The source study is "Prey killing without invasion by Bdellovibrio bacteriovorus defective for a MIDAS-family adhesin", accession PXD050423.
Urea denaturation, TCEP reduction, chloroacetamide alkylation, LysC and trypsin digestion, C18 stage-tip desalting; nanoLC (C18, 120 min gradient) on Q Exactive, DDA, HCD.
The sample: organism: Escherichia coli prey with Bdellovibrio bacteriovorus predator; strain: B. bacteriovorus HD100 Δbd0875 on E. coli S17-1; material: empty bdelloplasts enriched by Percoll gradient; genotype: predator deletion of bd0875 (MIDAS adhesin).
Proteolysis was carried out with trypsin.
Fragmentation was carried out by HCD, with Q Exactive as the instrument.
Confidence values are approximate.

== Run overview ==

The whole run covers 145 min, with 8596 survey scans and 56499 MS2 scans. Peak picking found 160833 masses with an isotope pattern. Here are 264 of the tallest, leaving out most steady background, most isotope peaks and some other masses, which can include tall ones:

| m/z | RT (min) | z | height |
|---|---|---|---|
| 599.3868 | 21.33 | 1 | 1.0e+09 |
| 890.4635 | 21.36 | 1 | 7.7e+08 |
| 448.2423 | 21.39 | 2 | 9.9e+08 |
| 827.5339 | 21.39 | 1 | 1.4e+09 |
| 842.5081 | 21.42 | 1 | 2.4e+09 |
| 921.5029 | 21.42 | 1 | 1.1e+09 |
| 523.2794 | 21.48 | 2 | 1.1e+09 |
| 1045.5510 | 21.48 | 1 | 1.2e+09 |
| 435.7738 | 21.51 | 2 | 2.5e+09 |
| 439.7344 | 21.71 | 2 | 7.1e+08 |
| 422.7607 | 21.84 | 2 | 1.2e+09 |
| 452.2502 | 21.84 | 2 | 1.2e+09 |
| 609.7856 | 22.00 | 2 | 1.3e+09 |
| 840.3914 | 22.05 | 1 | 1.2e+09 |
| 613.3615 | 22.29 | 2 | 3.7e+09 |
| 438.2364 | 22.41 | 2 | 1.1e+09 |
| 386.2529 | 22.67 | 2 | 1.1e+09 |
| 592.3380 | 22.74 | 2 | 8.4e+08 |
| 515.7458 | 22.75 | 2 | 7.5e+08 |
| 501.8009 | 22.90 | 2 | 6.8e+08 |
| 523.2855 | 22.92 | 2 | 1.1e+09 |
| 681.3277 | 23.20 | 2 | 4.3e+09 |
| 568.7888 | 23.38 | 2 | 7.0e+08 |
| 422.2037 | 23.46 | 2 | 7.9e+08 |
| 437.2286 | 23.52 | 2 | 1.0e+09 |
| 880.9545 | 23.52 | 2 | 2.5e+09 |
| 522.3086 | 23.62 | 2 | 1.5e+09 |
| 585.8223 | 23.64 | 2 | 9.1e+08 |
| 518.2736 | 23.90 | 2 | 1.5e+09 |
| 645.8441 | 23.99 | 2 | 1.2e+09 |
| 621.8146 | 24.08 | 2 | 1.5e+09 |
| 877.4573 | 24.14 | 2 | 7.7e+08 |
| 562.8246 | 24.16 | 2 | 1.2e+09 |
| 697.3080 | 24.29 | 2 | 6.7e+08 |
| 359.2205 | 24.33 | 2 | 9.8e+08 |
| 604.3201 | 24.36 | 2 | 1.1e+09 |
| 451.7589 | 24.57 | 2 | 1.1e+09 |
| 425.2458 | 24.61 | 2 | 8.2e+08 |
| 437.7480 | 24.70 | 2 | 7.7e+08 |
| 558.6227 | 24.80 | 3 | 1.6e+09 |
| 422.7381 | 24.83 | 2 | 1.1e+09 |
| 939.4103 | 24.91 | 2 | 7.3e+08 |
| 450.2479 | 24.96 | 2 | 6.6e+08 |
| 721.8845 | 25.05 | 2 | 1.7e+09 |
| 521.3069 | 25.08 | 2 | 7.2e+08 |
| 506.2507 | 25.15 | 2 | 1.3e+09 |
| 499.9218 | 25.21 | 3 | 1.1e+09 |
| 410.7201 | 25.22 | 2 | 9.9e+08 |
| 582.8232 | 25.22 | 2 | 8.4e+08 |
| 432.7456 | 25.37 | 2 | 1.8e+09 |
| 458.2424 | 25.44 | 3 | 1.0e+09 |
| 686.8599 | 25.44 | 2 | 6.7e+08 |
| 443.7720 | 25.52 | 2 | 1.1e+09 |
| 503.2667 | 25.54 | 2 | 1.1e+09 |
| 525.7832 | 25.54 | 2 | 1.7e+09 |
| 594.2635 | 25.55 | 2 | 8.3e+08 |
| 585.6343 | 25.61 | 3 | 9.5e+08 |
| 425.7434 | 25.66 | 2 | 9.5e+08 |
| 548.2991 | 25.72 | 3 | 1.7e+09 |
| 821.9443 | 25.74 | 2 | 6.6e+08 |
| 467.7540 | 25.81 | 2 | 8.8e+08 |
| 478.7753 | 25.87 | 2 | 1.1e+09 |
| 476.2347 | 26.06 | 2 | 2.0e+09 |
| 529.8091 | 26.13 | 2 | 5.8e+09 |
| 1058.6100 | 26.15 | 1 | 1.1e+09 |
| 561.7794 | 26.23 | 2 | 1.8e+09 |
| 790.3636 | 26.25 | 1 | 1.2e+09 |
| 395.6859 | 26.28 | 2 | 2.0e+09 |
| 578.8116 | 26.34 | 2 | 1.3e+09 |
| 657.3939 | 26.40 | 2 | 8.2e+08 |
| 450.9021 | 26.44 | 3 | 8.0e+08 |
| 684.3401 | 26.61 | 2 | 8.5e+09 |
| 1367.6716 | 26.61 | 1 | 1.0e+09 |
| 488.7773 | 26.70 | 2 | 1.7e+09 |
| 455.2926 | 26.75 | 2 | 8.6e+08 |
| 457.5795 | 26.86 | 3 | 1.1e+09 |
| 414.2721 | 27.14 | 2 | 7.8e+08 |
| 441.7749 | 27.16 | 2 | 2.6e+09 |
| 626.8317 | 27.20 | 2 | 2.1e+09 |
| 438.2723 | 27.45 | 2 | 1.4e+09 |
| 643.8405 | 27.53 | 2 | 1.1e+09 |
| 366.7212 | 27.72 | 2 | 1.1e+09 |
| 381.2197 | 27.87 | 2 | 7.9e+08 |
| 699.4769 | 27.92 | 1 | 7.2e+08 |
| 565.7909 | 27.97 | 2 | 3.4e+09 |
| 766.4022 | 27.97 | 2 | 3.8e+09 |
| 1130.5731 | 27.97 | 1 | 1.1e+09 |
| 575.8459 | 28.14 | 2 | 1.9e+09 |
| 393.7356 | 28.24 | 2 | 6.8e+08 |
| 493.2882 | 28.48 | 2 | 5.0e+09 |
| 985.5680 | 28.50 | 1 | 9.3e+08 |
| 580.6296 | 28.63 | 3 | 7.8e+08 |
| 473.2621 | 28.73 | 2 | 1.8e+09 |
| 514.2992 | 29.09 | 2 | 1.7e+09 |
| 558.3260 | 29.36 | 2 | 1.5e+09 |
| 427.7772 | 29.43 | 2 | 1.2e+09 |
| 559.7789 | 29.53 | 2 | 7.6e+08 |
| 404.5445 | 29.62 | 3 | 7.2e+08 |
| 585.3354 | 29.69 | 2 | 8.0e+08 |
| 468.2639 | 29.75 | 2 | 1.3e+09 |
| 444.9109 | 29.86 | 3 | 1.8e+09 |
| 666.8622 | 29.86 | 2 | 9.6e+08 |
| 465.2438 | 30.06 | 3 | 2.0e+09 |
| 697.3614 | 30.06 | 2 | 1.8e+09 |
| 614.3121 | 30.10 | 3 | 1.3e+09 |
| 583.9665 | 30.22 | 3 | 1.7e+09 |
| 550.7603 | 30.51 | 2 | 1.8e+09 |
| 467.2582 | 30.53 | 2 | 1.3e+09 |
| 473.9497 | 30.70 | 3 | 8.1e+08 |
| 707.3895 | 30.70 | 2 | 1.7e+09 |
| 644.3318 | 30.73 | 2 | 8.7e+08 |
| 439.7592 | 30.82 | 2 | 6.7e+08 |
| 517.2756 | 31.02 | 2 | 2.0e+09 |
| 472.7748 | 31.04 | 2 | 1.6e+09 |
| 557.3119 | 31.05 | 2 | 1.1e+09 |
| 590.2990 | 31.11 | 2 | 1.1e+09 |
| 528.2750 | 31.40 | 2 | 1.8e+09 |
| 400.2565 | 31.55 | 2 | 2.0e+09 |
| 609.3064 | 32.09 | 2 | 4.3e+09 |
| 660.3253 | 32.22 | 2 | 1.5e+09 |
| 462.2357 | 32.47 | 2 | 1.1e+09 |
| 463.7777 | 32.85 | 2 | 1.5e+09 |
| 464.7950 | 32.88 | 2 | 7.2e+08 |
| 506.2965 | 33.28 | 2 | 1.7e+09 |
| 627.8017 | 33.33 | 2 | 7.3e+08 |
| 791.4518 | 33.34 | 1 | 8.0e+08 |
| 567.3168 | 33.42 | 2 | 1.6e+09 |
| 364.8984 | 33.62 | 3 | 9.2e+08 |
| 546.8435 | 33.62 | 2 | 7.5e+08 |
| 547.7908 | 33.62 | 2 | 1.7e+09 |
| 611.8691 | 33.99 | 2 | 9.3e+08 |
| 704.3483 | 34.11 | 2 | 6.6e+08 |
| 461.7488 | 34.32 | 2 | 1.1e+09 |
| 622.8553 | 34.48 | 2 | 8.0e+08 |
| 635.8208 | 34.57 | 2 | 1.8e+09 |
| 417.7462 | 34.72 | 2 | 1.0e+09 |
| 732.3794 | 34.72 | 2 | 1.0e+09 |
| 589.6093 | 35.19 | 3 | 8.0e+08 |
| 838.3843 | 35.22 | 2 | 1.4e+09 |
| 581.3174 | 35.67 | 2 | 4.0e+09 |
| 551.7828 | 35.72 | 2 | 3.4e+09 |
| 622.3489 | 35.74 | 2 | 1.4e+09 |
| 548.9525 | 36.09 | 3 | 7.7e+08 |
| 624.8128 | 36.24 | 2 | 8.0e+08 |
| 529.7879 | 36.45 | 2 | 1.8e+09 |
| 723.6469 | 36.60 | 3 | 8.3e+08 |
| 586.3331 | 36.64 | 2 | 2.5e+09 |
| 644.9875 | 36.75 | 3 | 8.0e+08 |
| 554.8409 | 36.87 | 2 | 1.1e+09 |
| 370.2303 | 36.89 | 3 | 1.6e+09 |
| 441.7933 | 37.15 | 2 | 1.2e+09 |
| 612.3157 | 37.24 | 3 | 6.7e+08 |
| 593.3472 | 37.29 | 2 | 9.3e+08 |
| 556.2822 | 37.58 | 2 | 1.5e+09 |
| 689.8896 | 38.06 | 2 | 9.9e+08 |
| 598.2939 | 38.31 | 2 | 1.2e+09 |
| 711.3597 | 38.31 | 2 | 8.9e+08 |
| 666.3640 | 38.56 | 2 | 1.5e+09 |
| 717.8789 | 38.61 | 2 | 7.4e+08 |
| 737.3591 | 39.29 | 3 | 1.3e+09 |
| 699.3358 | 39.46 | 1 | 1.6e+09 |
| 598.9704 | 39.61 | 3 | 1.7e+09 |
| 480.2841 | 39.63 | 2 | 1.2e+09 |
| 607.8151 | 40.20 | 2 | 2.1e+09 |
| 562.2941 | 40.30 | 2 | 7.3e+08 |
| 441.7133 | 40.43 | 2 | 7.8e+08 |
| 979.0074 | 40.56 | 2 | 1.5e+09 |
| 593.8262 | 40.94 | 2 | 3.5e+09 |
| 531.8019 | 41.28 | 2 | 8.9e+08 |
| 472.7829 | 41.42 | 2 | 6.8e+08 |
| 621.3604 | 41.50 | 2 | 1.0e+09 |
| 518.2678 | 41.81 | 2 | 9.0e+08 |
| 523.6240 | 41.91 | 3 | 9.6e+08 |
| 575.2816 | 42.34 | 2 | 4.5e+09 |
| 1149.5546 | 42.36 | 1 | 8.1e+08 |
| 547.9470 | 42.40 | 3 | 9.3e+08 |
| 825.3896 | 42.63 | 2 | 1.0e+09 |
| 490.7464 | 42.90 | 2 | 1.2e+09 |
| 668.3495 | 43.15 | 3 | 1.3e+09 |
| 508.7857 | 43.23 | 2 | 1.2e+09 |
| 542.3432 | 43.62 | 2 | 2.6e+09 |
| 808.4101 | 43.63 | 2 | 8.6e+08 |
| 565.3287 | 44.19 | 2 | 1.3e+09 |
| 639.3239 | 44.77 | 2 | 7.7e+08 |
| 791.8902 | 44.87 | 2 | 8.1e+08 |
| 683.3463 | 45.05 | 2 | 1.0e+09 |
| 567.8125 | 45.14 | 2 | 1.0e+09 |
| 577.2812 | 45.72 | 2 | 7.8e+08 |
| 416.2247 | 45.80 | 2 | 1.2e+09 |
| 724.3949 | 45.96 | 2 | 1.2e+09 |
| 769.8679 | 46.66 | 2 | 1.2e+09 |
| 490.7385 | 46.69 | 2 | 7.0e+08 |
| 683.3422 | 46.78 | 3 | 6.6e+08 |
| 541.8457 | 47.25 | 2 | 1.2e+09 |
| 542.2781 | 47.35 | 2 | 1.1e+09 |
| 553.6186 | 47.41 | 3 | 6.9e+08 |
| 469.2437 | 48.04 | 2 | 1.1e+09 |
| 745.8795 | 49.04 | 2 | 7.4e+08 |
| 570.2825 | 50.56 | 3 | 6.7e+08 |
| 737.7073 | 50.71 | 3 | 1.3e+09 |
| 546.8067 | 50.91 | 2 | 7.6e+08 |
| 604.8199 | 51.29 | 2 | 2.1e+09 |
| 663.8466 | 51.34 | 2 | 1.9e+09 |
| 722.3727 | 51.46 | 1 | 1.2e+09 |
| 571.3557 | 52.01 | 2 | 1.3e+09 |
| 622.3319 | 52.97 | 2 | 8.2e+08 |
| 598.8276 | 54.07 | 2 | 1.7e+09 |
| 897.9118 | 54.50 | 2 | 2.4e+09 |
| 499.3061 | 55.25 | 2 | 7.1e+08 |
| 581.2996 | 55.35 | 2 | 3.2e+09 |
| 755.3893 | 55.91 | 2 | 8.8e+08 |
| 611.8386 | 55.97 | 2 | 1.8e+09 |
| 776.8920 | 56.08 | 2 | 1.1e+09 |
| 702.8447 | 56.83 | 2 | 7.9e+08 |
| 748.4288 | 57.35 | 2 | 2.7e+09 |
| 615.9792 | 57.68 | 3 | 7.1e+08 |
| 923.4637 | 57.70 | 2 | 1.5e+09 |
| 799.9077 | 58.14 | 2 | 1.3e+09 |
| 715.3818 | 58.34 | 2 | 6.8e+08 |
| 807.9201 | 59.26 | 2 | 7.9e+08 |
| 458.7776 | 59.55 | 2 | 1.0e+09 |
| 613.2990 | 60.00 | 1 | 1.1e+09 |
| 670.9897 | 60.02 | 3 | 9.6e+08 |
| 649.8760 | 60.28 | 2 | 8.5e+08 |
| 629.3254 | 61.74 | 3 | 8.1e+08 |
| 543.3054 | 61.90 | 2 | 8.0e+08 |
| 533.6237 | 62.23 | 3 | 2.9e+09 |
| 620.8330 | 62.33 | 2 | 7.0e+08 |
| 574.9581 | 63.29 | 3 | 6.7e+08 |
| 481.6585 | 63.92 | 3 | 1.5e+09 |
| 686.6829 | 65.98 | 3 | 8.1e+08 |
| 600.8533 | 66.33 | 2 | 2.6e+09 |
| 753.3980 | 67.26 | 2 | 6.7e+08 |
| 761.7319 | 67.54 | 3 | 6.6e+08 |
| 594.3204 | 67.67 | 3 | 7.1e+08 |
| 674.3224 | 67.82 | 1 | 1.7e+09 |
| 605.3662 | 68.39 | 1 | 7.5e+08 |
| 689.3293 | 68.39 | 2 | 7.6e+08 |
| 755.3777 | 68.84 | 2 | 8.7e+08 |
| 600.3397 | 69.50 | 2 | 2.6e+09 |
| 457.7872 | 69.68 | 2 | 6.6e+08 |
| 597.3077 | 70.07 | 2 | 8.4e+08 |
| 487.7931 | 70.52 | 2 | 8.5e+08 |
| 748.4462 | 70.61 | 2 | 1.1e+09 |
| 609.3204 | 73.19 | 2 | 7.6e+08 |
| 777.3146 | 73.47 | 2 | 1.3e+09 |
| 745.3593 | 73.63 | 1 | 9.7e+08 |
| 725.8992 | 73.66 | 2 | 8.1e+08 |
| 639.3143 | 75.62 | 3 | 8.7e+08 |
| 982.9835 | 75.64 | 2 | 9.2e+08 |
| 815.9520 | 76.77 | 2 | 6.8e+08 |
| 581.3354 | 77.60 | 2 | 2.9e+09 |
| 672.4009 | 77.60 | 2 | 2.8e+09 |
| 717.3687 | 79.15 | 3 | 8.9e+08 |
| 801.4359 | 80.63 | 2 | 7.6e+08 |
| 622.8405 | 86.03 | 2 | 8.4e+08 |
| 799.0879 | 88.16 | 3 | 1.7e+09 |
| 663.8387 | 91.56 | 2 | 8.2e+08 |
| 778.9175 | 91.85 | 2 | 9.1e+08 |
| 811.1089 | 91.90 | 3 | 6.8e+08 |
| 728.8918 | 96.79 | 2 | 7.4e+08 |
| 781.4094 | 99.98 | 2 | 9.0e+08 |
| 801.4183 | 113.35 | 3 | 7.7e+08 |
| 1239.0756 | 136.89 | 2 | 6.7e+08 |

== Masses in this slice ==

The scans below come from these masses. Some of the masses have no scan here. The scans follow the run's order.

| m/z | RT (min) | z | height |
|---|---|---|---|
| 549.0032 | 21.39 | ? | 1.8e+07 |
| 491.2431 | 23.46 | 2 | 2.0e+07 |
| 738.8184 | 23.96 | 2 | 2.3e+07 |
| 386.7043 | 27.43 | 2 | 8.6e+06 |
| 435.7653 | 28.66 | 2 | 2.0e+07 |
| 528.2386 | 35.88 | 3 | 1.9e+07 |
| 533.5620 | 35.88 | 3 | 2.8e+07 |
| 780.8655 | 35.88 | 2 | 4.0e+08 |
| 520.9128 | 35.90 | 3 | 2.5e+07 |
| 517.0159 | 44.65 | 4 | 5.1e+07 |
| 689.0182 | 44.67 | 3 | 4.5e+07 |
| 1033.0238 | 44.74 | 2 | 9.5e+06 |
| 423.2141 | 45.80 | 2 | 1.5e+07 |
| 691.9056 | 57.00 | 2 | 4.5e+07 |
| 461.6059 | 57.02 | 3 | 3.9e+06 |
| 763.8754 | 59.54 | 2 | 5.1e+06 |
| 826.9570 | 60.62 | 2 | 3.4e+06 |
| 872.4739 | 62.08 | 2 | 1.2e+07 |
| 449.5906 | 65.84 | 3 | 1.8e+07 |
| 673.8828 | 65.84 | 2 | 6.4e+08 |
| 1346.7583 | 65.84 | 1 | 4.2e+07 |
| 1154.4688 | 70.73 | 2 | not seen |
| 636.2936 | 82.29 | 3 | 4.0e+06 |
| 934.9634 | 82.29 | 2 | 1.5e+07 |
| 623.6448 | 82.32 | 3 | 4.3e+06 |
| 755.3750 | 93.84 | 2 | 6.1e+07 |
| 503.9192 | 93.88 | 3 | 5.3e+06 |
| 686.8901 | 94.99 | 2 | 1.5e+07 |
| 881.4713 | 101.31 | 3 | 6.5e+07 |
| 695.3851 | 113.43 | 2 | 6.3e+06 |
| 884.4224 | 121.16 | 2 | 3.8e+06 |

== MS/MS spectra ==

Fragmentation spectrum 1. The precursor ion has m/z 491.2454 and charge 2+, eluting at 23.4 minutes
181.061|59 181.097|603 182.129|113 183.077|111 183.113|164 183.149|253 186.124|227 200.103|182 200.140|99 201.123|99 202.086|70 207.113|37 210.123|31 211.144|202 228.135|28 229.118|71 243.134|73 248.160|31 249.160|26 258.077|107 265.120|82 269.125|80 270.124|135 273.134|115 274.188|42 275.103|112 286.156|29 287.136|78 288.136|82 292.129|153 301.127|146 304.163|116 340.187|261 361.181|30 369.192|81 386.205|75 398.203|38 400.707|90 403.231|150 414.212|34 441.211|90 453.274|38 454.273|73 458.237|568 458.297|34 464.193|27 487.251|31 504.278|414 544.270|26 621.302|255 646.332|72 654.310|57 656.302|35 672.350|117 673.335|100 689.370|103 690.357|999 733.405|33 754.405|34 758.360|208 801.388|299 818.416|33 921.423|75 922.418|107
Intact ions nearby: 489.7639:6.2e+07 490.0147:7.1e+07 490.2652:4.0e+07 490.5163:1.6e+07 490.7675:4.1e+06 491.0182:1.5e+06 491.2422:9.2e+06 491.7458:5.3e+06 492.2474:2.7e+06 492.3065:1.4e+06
Peptide matches: {"YQWTVER": 0.99}
Marked peaks: 275.10 b2-17 | 287.14 y2-17 | 292.13 b2 | 304.16 y2 | 386.21 y3-17 | 400.71 y6-18^2+ | 403.23 y3 | 487.25 y4-17 | 504.28 y4 | 672.35 y5-18 | 673.34 y5-17 | 690.36 y5 | 801.39 y6-17 | 818.42 y6

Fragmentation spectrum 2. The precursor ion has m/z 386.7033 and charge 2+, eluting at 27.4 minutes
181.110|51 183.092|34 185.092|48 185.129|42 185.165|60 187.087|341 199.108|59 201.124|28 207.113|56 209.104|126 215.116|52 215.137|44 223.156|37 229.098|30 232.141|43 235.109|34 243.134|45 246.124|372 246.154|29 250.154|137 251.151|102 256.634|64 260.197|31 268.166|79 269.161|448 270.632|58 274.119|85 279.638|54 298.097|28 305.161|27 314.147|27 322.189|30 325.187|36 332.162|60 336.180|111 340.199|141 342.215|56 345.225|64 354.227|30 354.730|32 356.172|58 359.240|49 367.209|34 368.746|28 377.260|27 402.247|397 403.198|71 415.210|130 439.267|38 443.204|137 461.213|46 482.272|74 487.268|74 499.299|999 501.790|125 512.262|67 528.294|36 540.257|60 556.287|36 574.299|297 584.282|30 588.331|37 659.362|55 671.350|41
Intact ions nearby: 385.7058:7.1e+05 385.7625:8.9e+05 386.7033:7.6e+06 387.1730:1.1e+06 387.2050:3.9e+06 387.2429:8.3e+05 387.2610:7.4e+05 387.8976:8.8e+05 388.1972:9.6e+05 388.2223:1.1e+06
Peptide matches: {"TPSFAHL": 0.98}
Marked peaks: 199.11 b2 | 251.15 y2-18 | 269.16 y2 | 322.19 y3-18 | 336.18 y6^2+ | 340.20 y3 | 487.27 y4 | 556.29 y5-18 | 574.30 y5 | 671.35 y6

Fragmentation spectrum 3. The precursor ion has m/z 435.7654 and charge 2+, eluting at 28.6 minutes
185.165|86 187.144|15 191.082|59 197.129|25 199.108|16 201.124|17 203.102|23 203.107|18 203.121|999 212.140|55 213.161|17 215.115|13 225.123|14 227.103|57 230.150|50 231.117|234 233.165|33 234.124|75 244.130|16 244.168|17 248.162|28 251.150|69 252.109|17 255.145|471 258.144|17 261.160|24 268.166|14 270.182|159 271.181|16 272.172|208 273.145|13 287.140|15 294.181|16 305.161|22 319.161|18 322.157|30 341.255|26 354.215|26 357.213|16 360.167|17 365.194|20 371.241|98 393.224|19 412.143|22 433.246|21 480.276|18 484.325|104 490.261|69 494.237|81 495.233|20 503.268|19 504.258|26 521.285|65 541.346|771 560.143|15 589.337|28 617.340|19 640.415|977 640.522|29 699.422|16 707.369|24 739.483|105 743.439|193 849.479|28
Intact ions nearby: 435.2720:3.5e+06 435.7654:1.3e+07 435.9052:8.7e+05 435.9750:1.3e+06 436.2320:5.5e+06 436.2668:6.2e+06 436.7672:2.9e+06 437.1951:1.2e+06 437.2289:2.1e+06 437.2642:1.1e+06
Peptide matches: {"MVVGIVPR": 0.99}
Marked peaks: 185.17 int IV-28 | 197.13 int VP | 203.12 a2 | 213.16 int IV | 231.12 b2 | 255.15 y2-17 | 270.18 int VGI | 272.17 y2 | 354.22 y3-17 | 371.24 y3 | 484.33 y4 | 541.35 y5 | 640.42 y6 | 739.48 y7

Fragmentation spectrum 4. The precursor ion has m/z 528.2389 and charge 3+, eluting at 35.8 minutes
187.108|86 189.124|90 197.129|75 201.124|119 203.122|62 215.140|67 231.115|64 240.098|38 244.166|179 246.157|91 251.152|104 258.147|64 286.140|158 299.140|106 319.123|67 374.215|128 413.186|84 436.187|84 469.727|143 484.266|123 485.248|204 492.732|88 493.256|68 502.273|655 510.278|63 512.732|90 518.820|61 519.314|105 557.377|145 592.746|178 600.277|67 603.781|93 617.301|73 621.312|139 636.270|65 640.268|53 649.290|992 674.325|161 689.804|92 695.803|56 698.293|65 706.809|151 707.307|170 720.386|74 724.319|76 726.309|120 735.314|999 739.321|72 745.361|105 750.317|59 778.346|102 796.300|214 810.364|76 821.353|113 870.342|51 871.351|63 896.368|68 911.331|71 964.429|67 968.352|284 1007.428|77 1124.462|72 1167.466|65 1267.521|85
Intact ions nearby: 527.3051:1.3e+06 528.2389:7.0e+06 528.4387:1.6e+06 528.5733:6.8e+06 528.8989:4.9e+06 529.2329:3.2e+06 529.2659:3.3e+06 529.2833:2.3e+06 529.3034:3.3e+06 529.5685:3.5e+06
Peptide matches: no confident match

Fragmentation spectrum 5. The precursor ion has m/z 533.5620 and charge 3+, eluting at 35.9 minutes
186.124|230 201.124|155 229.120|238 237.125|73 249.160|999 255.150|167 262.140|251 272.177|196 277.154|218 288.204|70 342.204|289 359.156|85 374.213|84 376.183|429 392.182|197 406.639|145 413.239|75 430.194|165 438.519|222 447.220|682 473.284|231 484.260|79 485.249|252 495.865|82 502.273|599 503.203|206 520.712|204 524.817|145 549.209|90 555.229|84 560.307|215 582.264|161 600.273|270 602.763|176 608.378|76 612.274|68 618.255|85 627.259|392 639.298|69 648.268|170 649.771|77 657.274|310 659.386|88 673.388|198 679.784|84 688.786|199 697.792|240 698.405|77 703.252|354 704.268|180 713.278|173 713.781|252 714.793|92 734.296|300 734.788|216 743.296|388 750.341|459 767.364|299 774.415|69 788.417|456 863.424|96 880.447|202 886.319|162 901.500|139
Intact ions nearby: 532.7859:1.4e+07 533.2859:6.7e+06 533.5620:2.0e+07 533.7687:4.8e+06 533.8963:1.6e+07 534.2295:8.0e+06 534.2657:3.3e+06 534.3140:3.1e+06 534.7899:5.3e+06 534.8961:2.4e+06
Peptide matches: {"IGDLC[Carbamidomethyl]WAAGDQQAR with a calcium ion in place of two protons (+37.947 Da) (unlocalised)": 0.40}
Marked peaks: 374.21 y3 | 438.52 y11^3+ | 484.26 y4-18 | 485.25 y4-17 | 495.87 y13^3+ | 502.27 y4 | 520.71 y9^2+ | 648.27 y11-18^2+ | 657.27 y11^2+ | 714.79 y12^2+ | 734.30 y13-18^2+ | 734.79 y13-17^2+ | 743.30 y13^2+

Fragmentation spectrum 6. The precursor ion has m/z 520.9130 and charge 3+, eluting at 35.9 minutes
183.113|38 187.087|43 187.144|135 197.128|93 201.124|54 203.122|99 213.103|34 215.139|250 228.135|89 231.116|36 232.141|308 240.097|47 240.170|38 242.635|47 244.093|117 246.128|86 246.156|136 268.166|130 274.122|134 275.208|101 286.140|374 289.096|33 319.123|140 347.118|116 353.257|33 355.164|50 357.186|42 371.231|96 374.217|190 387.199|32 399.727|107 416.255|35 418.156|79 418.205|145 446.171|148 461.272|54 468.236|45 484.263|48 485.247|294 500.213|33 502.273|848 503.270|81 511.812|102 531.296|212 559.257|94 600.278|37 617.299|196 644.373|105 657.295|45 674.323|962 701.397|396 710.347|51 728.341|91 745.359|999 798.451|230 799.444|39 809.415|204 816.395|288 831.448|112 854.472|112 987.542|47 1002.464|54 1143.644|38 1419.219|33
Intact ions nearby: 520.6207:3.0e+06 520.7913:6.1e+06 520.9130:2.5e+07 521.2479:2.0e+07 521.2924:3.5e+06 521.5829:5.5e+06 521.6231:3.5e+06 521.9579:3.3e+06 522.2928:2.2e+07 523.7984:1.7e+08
Peptide matches: {"IGDLC[Carbamidomethyl]WAAGDQQAR": 0.99}
Marked peaks: 244.09 int DQ | 246.13 int LC[Carbamidomethyl]-28 | 246.16 y2 | 274.12 int LC[Carbamidomethyl] | 286.14 b3 | 319.12 int C[Carbamidomethyl]W-28 | 347.12 int C[Carbamidomethyl]W | 357.19 y3-17 | 374.22 y3 | 418.16 int C[Carbamidomethyl]WA | 446.17 int GDLC[Carbamidomethyl] | 484.26 y4-18 | 485.25 y4-17 | 502.27 y4 | 559.26 b5 | 600.28 y5-17 | 617.30 y5 | 657.30 y6-17 | 674.32 y6 | 745.36 y7 | 816.40 y8

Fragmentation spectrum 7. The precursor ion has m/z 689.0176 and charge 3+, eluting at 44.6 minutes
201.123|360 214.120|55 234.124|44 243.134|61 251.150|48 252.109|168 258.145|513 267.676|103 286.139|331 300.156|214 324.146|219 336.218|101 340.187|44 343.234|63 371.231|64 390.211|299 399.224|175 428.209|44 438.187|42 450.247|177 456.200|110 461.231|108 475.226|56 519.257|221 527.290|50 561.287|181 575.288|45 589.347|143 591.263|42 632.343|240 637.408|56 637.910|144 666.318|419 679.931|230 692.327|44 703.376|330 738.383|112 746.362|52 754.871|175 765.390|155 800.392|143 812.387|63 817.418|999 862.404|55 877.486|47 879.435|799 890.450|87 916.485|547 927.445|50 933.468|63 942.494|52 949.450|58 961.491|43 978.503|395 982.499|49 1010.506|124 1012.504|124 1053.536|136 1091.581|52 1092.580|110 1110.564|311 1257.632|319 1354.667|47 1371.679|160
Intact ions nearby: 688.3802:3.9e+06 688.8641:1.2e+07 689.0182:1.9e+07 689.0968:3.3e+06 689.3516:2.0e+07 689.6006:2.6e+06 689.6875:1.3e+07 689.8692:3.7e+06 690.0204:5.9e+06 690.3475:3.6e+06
Peptide matches: {"SLGLWHNFGHVNALESQR": 0.99}
Marked peaks: 201.12 b2 | 214.12 int VN | 243.13 int LE | 252.11 int HN | 258.15 b3 | 324.15 int WH | 343.23 a4 | 371.23 b4 | 390.21 y3 | 438.19 int WHN | 456.20 int HNFG | 519.26 y4 | 575.29 b10^2+ | 632.34 y5 | 703.38 y6 | 746.36 y13-17^2+ | 754.87 y13^2+ | 765.39 b14-17^2+ | 800.39 y7-17 | 817.42 y7 | 916.49 y8 | 1012.50 b9 | 1053.54 y9 | 1110.56 y10 | 1257.63 y11 | 1354.67 y12-17 | 1371.68 y12

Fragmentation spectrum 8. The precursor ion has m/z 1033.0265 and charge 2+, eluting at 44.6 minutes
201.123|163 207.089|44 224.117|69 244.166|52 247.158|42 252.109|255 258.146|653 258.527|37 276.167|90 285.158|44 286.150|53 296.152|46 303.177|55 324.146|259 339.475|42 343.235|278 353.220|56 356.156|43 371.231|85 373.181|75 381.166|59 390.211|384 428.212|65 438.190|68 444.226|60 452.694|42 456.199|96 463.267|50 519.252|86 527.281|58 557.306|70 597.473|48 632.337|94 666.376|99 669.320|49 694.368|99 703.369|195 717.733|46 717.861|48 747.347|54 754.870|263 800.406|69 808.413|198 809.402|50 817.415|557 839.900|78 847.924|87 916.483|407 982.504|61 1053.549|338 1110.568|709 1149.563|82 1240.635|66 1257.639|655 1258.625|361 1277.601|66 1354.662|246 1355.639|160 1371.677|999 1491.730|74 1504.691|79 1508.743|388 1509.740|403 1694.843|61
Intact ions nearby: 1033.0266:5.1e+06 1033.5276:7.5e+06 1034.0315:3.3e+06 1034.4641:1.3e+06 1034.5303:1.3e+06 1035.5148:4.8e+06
Same neutral mass as scan 7, at another charge and at about the same time. Recurring here: that scan's y6, y7, y8, y9, y10, y11, y12 and y13^2+.
Peptide matches: {"SLGLWHNFGHVNALESQR": 0.99}
Marked peaks: 201.12 b2 | 252.11 int HN | 258.15 b3 | 285.16 int VNA | 286.15 y2-17 | 296.15 int WH-28 | 303.18 y2 | 324.15 int WH | 343.24 a4 | 353.22 b4-18 | 371.23 b4 | 373.18 y3-17 | 390.21 y3 | 428.21 int NALE | 438.19 int WHN | 456.20 int HNFG | 519.25 y4 | 527.28 y9^2+ | 557.31 b5 | 632.34 y5 | 666.38 a6 | 694.37 b6 | 703.37 y6 | 754.87 y13^2+ | 808.41 b7 | 817.42 y7 | 847.92 y14^2+ | 916.48 y8 | 1053.55 y9 | 1110.57 y10 | 1149.56 b10 | 1257.64 y11 | 1354.66 y12-17 | 1371.68 y12 | 1491.73 y13-17 | 1508.74 y13 | 1509.74 y13 iso1 | 1694.84 y14

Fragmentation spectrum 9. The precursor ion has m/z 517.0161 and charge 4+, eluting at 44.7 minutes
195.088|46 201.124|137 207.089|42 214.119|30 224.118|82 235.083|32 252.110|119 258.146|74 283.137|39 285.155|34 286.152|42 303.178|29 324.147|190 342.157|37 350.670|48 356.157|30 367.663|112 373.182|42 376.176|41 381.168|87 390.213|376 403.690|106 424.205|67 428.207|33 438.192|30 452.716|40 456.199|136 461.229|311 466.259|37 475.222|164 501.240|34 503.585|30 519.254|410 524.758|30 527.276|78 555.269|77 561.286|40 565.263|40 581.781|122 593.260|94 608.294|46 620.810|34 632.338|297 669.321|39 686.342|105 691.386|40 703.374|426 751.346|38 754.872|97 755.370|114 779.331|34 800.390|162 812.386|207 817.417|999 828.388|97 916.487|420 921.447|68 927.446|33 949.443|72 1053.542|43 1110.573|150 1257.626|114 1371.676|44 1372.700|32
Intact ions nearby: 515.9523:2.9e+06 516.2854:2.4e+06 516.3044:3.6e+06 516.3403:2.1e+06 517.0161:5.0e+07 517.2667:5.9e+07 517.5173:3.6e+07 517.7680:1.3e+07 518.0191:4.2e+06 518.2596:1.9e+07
The same neutral mass as scan 8, at another charge and at about the same time. Recurring here: scan 8's y7, y8, y9, y9^2+, y10, y11, y12 and y13^2+.
Peptide matches: {"SLGLWHNFGHVNALESQR": 0.99}
Marked peaks: 195.09 int GH | 201.12 b2 | 214.12 int VN | 252.11 int HN | 258.15 b3 | 285.16 int VNA | 286.15 y2-17 | 303.18 y2 | 324.15 int WH | 342.16 int FGH | 373.18 y3-17 | 390.21 y3 | 438.19 int WHN | 456.20 int HNFG | 501.24 y4-18 | 503.59 y13^3+ | 519.25 y4 | 527.28 y9^2+ | 620.81 y11-17^2+ | 632.34 y5 | 686.34 y12^2+ | 703.37 y6 | 754.87 y13^2+ | 755.37 y13^2+ iso1 | 800.39 y7-17 | 817.42 y7 | 916.49 y8 | 1053.54 y9 | 1110.57 y10 | 1257.63 y11 | 1371.68 y12

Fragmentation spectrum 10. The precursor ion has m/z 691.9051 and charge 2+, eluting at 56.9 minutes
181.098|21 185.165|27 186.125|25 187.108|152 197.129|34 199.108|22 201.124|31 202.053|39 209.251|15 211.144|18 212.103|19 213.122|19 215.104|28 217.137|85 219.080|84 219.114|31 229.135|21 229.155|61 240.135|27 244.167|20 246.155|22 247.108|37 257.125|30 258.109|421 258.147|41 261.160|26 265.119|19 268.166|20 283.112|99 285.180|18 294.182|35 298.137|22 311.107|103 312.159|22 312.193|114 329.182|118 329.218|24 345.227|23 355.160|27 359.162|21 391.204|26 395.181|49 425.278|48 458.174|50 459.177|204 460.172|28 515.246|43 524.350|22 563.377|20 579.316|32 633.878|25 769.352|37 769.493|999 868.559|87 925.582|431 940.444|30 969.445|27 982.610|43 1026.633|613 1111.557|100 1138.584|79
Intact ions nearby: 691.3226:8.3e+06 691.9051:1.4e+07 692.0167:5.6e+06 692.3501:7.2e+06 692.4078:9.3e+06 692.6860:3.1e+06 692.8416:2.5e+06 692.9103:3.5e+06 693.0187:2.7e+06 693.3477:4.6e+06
Peptide matches: {"AADVTGVPTLLVAR": 0.99}
Marked peaks: 181.10 int PT-18 | 187.11 int DV-28 | 197.13 int VP | 199.11 int PT | 201.12 int VT | 215.10 int DV | 240.14 int VTG-18 | 246.16 y2 | 258.11 b3 | 258.15 int VTG | 294.18 int PTL-18 | 312.19 int PTL | 345.23 y3 | 425.28 int PTLL | 515.25 b6 | 769.49 y7 | 868.56 y8 | 925.58 y9 | 1026.63 y10

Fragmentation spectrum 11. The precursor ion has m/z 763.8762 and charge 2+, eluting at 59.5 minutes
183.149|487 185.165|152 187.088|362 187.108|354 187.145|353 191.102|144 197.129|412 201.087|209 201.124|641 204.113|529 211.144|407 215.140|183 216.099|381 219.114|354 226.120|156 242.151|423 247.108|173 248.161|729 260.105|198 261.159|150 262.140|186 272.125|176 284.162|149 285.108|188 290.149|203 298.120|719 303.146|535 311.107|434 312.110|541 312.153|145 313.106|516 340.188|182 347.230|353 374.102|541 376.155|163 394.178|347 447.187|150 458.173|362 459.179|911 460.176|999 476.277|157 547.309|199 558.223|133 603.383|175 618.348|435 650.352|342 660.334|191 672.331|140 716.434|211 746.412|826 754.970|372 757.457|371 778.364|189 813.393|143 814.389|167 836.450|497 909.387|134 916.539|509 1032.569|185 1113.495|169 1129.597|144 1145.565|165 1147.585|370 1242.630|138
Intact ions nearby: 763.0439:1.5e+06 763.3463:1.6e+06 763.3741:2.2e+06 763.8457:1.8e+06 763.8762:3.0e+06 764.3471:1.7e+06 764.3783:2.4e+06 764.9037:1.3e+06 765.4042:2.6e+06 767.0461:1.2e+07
Peptide matches: {"WQDM[Oxidation]LAFAAEVTK selected as M+1": 0.85}
Marked peaks: 248.16 y2 | 298.12 b2-17 | 347.23 y3 | 476.28 y4 | 547.31 y5 | 618.35 y6 | 836.45 y8 | 1032.57 y10-64

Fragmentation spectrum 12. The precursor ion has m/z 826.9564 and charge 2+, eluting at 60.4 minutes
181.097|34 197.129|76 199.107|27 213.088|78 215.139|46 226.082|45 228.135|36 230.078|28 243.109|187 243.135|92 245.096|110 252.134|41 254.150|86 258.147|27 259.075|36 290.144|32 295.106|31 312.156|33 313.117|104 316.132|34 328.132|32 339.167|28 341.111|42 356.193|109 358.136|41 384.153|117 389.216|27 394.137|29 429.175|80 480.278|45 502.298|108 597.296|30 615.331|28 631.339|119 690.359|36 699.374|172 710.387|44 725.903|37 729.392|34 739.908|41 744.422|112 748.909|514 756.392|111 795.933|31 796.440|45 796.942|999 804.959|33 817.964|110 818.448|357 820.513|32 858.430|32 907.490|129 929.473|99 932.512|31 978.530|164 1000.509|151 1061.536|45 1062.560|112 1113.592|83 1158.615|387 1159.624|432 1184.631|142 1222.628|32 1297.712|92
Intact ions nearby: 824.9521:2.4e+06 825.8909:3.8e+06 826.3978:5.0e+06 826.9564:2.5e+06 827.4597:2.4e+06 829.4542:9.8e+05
Peptide matches: {"NQLLALAAENPELTR": 0.90}
Marked peaks: 226.08 b2-17 | 243.11 b2 | 339.17 b3-17 | 356.19 b3 | 729.39 y6 | 818.45 parent-17^2+ | 858.43 y7 | 907.49 b9-17 | 929.47 y8 | 1000.51 y9 | 1113.59 y10 | 1184.63 y11 | 1297.71 y12

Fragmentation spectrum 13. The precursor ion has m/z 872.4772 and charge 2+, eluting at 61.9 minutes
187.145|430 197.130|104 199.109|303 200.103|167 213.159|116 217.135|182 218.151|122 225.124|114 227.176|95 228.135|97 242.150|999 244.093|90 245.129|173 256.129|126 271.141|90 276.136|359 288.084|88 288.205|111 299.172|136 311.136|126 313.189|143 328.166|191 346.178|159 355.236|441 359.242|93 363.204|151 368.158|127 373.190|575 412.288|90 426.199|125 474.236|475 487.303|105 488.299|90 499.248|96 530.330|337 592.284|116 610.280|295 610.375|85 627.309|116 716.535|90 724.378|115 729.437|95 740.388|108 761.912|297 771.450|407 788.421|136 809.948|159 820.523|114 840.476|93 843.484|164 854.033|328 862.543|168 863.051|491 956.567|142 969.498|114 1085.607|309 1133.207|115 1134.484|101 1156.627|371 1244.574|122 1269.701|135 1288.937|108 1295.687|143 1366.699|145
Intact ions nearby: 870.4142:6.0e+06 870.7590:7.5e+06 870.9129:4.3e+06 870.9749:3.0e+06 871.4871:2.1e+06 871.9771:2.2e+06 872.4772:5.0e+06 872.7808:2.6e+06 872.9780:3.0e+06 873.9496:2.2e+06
Peptide matches: {"TPFQIAELNAQAQLAK selected as M+1": 0.99}
Marked peaks: 199.11 b2 | 218.15 y2 | 271.14 int AQA | 299.17 int LNA | 313.19 int QIA | 328.17 b3-18 | 346.18 b3 | 373.19 int PFQ | 474.24 b4 | 530.33 y5 | 729.44 y7 | 843.48 y8 | 956.57 y9 | 1085.61 y10 | 1156.63 y11 | 1269.70 y12

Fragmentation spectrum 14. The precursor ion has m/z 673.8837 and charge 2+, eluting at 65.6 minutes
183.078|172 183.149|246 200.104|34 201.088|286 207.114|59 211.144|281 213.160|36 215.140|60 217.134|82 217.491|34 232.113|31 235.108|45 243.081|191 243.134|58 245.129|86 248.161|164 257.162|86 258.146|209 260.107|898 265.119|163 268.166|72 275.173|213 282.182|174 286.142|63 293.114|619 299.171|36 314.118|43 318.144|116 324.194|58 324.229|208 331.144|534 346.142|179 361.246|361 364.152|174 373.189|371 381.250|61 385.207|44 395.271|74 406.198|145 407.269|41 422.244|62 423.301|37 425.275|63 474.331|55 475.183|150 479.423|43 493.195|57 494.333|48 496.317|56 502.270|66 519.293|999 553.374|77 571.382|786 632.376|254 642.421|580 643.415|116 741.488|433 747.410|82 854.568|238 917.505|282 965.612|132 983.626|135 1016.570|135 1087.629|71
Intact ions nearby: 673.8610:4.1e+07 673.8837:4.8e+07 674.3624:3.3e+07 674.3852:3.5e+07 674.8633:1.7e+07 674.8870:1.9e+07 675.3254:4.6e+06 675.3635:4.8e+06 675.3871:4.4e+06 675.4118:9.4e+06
Peptide matches: {"EAYELVAPILTK": 0.99}
Marked peaks: 183.08 b2-18 | 201.09 b2 | 248.16 y2 | 268.17 int VAP | 282.18 int API | 324.23 int PIL | 346.14 b3-18 | 361.25 y3 | 364.15 b3 | 381.25 int LVAP | 406.20 int YEL | 425.28 int PILT | 474.33 y4 | 475.18 b4-18 | 493.20 b4 | 553.37 y5-18 | 571.38 y5 | 642.42 y6 | 741.49 y7 | 854.57 y8 | 965.61 y9-18 | 983.63 y9

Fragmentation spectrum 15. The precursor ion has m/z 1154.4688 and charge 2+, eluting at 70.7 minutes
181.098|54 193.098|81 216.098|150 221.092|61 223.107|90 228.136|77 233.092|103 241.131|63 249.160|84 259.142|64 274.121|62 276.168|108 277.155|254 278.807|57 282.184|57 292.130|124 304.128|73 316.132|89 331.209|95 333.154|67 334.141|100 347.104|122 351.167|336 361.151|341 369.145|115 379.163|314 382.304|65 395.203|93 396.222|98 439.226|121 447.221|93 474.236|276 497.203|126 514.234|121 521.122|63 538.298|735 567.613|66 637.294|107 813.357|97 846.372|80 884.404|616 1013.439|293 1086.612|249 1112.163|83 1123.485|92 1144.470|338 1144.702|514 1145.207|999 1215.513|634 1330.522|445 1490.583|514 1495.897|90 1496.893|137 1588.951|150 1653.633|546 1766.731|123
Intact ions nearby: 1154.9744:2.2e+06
Peptide matches: {"YSAGYLYC[Carbamidomethyl]DAMEAC[Carbamidomethyl]DVYTR": 0.99}
Marked peaks: 193.10 int GY-28 | 216.10 int SAG | 221.09 int GY | 223.11 a2 | 233.09 b2-18 | 249.16 int YL-28 | 259.14 y2-17 | 276.17 y2 | 277.16 int YL | 292.13 int AGY | 304.13 b3-18 | 347.10 int C[Carbamidomethyl]DA | 351.17 a4 | 361.15 b4-18 | 379.16 b4 | 439.23 y3 | 538.30 y4 | 637.29 b6-18 | 813.36 y6 | 884.40 y7 | 1013.44 y8 | 1144.47 y9 | 1215.51 y10 | 1330.52 y11 | 1490.58 y12 | 1653.63 y13 | 1766.73 y14

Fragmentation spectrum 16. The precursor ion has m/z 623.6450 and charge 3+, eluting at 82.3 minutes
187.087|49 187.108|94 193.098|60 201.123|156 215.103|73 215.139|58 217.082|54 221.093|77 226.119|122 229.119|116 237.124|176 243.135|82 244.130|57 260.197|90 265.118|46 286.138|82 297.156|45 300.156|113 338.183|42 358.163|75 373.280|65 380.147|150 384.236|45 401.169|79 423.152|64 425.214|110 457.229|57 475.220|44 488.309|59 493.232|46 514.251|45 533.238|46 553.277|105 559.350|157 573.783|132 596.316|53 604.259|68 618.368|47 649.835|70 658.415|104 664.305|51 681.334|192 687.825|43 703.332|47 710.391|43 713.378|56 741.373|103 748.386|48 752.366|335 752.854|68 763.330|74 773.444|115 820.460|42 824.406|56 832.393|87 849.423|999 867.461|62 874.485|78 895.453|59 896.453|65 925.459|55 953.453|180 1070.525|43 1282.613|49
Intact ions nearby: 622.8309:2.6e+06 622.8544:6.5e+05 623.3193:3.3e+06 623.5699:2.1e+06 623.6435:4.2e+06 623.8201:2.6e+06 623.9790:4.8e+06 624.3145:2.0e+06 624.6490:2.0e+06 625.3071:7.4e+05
Peptide matches: {"TYDLEVWIPAQNTYR": 0.99}
Marked peaks: 201.12 int DL-28 | 215.14 int LE-28 | 229.12 int DL | 237.12 a2 | 243.14 int LE | 265.12 b2 | 297.16 int PAQ | 338.18 y2 | 358.16 int DLE | 380.15 b3 | 425.21 y7^2+ | 457.23 int DLEV | 475.22 b4-18 | 493.23 b4 | 553.28 y4 | 604.26 b5-18 | 664.31 y5-17 | 681.33 y5 | 703.33 b6-18 | 752.37 y6 | 832.39 y7-17 | 849.42 y7

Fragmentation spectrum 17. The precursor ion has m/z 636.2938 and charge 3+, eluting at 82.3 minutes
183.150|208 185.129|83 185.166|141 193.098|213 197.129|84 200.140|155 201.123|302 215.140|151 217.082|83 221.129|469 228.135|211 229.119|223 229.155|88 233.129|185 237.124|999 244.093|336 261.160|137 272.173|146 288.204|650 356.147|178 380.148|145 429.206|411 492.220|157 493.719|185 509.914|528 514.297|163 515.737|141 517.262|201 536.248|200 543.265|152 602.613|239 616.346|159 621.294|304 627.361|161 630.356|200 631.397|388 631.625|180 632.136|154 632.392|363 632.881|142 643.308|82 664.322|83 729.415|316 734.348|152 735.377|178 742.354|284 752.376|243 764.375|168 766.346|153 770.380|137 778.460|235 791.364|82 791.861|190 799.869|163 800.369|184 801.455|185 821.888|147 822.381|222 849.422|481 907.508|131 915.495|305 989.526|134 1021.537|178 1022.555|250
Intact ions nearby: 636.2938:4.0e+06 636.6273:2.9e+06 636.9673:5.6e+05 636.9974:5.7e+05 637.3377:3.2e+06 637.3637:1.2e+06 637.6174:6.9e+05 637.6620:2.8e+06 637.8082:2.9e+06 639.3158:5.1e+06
Peptide matches: {"TYDLEVWIPAQNTYR plus a calcium ion in place of two protons (+37.947 Da), site not determined": 0.25}
Marked peaks: 237.12 a2 | 380.15 b3 | 536.25 y4-17 | 602.61 y14^3+ | 752.38 y6 | 764.38 y12^2+ | 821.89 y13^2+ | 849.42 y7

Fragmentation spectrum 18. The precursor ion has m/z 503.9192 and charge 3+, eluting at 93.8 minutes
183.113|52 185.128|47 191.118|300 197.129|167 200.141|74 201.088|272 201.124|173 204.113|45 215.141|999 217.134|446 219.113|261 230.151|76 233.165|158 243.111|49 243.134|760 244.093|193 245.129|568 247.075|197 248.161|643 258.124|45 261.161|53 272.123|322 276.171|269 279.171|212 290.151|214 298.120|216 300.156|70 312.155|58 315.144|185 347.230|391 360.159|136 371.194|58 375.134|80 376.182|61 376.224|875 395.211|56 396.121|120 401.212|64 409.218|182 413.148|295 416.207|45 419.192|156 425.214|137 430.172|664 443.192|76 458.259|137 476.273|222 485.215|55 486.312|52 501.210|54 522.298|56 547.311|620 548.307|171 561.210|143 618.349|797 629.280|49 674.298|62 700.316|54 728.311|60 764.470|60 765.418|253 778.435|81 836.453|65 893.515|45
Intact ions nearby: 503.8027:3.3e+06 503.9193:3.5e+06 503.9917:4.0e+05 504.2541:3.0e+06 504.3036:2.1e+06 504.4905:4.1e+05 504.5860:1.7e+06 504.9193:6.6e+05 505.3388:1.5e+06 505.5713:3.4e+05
Peptide matches: {"WQDMLAFAAEVTK": 0.99}
Marked peaks: 230.15 y2-18 | 248.16 y2 | 272.12 int AAE | 290.15 int AFA | 298.12 b2-17 | 300.16 int AEV | 315.14 b2 | 347.23 y3 | 360.16 int DML | 371.19 int AAEV | 375.13 int QDM | 413.15 b3-17 | 419.19 int FAAE | 430.17 b3 | 458.26 y4-18 | 476.27 y4 | 547.31 y5 | 561.21 b4 | 618.35 y6 | 674.30 b5 | 728.31 b6-17 | 765.42 y7 | 836.45 y8

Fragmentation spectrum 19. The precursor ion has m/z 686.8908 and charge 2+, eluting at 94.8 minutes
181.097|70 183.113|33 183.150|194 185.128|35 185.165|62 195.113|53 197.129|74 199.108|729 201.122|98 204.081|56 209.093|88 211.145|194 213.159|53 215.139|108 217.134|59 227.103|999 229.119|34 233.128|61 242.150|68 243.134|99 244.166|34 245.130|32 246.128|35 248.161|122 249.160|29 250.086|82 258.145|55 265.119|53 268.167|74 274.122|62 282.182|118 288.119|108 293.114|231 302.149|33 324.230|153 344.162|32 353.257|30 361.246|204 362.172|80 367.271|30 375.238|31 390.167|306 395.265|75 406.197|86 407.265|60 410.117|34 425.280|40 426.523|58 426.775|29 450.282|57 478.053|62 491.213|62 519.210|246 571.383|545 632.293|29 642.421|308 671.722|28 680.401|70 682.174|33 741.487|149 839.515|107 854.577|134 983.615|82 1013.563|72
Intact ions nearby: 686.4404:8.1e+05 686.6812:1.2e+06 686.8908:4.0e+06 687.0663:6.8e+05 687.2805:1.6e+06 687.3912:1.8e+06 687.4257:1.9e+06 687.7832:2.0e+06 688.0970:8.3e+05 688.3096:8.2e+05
Compared with scan 14, the neutral mass is about 26.01 Da heavier. The peaks in common include scan 14's y2, y3, y5, y6, y7, y8 and y9. Moved by the same mass: that scan's b2 to 227.10, b3 to 390.17, b4 to 519.21.
Peptide matches: {"[Delta:H(2)C(2)]-EAYELVAPILTK": 0.90}
Marked peaks: 183.15 int PI-28 | 185.17 int LV-28 | 197.13 int LT-18 | 199.11 a2 | 209.09 b2-18 | 211.15 int PI | 213.16 int LV | 215.14 int LT | 227.10 b2 | 243.13 int EL | 248.16 y2 | 265.12 int YE-28 | 268.17 int VAP | 282.18 int API | 293.11 int YE | 324.23 int PIL | 361.25 y3 | 362.17 a3 | 390.17 b3 | 395.27 int APIL | 406.20 int YEL | 425.28 int PILT | 491.21 a4 | 519.21 b4 | 571.38 y5 | 632.29 b5 | 642.42 y6 | 741.49 y7 | 854.58 y8 | 983.62 y9

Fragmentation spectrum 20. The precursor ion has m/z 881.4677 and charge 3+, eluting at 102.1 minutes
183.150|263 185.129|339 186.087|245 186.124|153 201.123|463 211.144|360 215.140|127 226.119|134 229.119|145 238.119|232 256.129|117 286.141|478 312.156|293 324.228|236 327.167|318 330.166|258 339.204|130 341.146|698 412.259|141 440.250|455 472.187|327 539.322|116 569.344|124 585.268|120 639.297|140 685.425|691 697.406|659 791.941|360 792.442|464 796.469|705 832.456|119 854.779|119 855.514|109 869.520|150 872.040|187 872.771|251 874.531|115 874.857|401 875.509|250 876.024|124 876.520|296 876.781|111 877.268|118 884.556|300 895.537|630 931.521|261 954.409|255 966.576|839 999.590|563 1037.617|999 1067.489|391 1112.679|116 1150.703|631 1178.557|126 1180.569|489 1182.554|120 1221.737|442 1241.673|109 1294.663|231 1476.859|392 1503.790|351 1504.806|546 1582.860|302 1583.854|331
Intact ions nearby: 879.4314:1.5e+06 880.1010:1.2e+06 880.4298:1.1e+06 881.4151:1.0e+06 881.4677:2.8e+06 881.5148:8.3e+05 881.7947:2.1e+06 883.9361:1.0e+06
Peptide matches: {"LSLGDLDTLMPQDMIN[Deamidated]AKPISAAVK": 0.90}
Marked peaks: 201.12 b2 | 685.43 y7 | 792.44 y15^2+ | 884.56 y9 | 999.59 y10 | 1112.68 y11 | 1583.85 y15

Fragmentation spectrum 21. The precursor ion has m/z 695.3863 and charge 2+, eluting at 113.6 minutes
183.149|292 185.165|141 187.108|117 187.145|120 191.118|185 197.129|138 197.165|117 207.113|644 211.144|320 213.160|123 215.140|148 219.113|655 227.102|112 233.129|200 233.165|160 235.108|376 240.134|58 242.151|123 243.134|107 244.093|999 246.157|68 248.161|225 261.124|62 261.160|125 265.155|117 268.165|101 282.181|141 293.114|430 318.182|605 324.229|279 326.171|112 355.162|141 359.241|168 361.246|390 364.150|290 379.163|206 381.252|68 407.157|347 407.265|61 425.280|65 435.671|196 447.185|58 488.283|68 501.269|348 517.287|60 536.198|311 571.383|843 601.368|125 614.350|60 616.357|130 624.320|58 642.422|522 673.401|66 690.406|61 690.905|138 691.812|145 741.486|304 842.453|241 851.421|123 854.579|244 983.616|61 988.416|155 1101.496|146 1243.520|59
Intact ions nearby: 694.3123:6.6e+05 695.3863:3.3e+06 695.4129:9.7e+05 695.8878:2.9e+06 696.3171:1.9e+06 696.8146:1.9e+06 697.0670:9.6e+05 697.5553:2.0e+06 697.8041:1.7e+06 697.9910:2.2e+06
Compared with scan 14, the neutral mass is about 43.01 Da heavier. Recurring here: scan 14's y2, y3, y5, y6, y7, y8 and y9. Shifted by that mass: scan 14's b2 to 244.09, b3 to 407.16, b4 to 536.20.
Peptide matches: {"[Carbamyl]-EAYELVAPILTK": 0.90}
Marked peaks: 244.09 b2 | 248.16 y2 | 268.17 int VAP | 282.18 int API | 324.23 int PIL | 361.25 y3 | 364.15 int AYE | 379.16 a3 | 381.25 int LVAP | 407.16 b3 | 425.28 int PILT | 536.20 b4 | 571.38 y5 | 642.42 y6 | 741.49 y7 | 854.58 y8 | 983.62 y9

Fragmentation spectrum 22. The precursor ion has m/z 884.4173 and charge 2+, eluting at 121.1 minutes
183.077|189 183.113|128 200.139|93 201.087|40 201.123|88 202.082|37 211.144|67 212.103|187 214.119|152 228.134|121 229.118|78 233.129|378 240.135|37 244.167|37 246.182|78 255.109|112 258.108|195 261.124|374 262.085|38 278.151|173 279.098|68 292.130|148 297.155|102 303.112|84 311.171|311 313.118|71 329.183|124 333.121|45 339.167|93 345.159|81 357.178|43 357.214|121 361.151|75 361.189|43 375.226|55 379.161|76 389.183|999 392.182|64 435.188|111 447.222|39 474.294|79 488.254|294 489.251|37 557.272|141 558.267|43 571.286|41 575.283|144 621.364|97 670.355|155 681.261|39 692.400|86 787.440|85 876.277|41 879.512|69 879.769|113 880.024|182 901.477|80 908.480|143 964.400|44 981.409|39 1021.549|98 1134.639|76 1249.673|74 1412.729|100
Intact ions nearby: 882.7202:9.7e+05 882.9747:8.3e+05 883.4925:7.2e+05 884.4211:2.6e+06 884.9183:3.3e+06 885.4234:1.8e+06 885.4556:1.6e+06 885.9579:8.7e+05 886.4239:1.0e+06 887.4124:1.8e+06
Peptide matches: no peptide assigned

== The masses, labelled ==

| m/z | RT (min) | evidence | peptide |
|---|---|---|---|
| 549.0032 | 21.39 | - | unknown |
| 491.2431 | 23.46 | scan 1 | YQWTVER |
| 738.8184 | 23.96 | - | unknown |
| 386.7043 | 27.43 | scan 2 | TPSFAHL |
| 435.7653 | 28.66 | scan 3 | MVVGIVPR |
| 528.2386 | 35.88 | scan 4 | unknown |
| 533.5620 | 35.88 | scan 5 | IGDLC[Carbamidomethyl]WAAGDQQAR plus a calcium ion in place of two protons (+37.947 Da), site not determined (only a guess) |
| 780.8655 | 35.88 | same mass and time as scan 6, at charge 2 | IGDLC[Carbamidomethyl]WAAGDQQAR |
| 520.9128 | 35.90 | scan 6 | IGDLC[Carbamidomethyl]WAAGDQQAR |
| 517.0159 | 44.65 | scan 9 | SLGLWHNFGHVNALESQR |
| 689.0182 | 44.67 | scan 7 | SLGLWHNFGHVNALESQR |
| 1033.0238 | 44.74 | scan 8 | SLGLWHNFGHVNALESQR |
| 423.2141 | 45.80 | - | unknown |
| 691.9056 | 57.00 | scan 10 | AADVTGVPTLLVAR |
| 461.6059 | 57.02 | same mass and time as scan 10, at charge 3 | AADVTGVPTLLVAR |
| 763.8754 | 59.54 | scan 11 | WQDM[Oxidation]LAFAAEVTK selected as M+1 |
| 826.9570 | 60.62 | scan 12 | NQLLALAAENPELTR |
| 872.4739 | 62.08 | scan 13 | TPFQIAELNAQAQLAK selected as M+1 |
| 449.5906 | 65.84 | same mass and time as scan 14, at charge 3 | EAYELVAPILTK |
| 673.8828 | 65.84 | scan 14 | EAYELVAPILTK |
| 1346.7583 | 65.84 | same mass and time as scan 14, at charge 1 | EAYELVAPILTK |
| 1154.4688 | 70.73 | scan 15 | YSAGYLYC[Carbamidomethyl]DAMEAC[Carbamidomethyl]DVYTR |
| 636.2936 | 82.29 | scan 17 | TYDLEVWIPAQNTYR, carrying a calcium ion in place of two protons (+37.947 Da) at an undetermined site (only a guess) |
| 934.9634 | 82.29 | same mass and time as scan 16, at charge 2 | TYDLEVWIPAQNTYR |
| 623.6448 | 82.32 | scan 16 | TYDLEVWIPAQNTYR |
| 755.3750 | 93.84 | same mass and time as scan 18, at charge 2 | WQDMLAFAAEVTK |
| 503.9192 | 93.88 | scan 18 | WQDMLAFAAEVTK |
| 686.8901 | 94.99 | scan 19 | [Delta:H(2)C(2)]-EAYELVAPILTK |
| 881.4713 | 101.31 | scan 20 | LSLGDLDTLMPQDMIN[Deamidated]AKPISAAVK |
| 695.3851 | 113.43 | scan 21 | [Carbamyl]-EAYELVAPILTK |
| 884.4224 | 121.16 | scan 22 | unknown |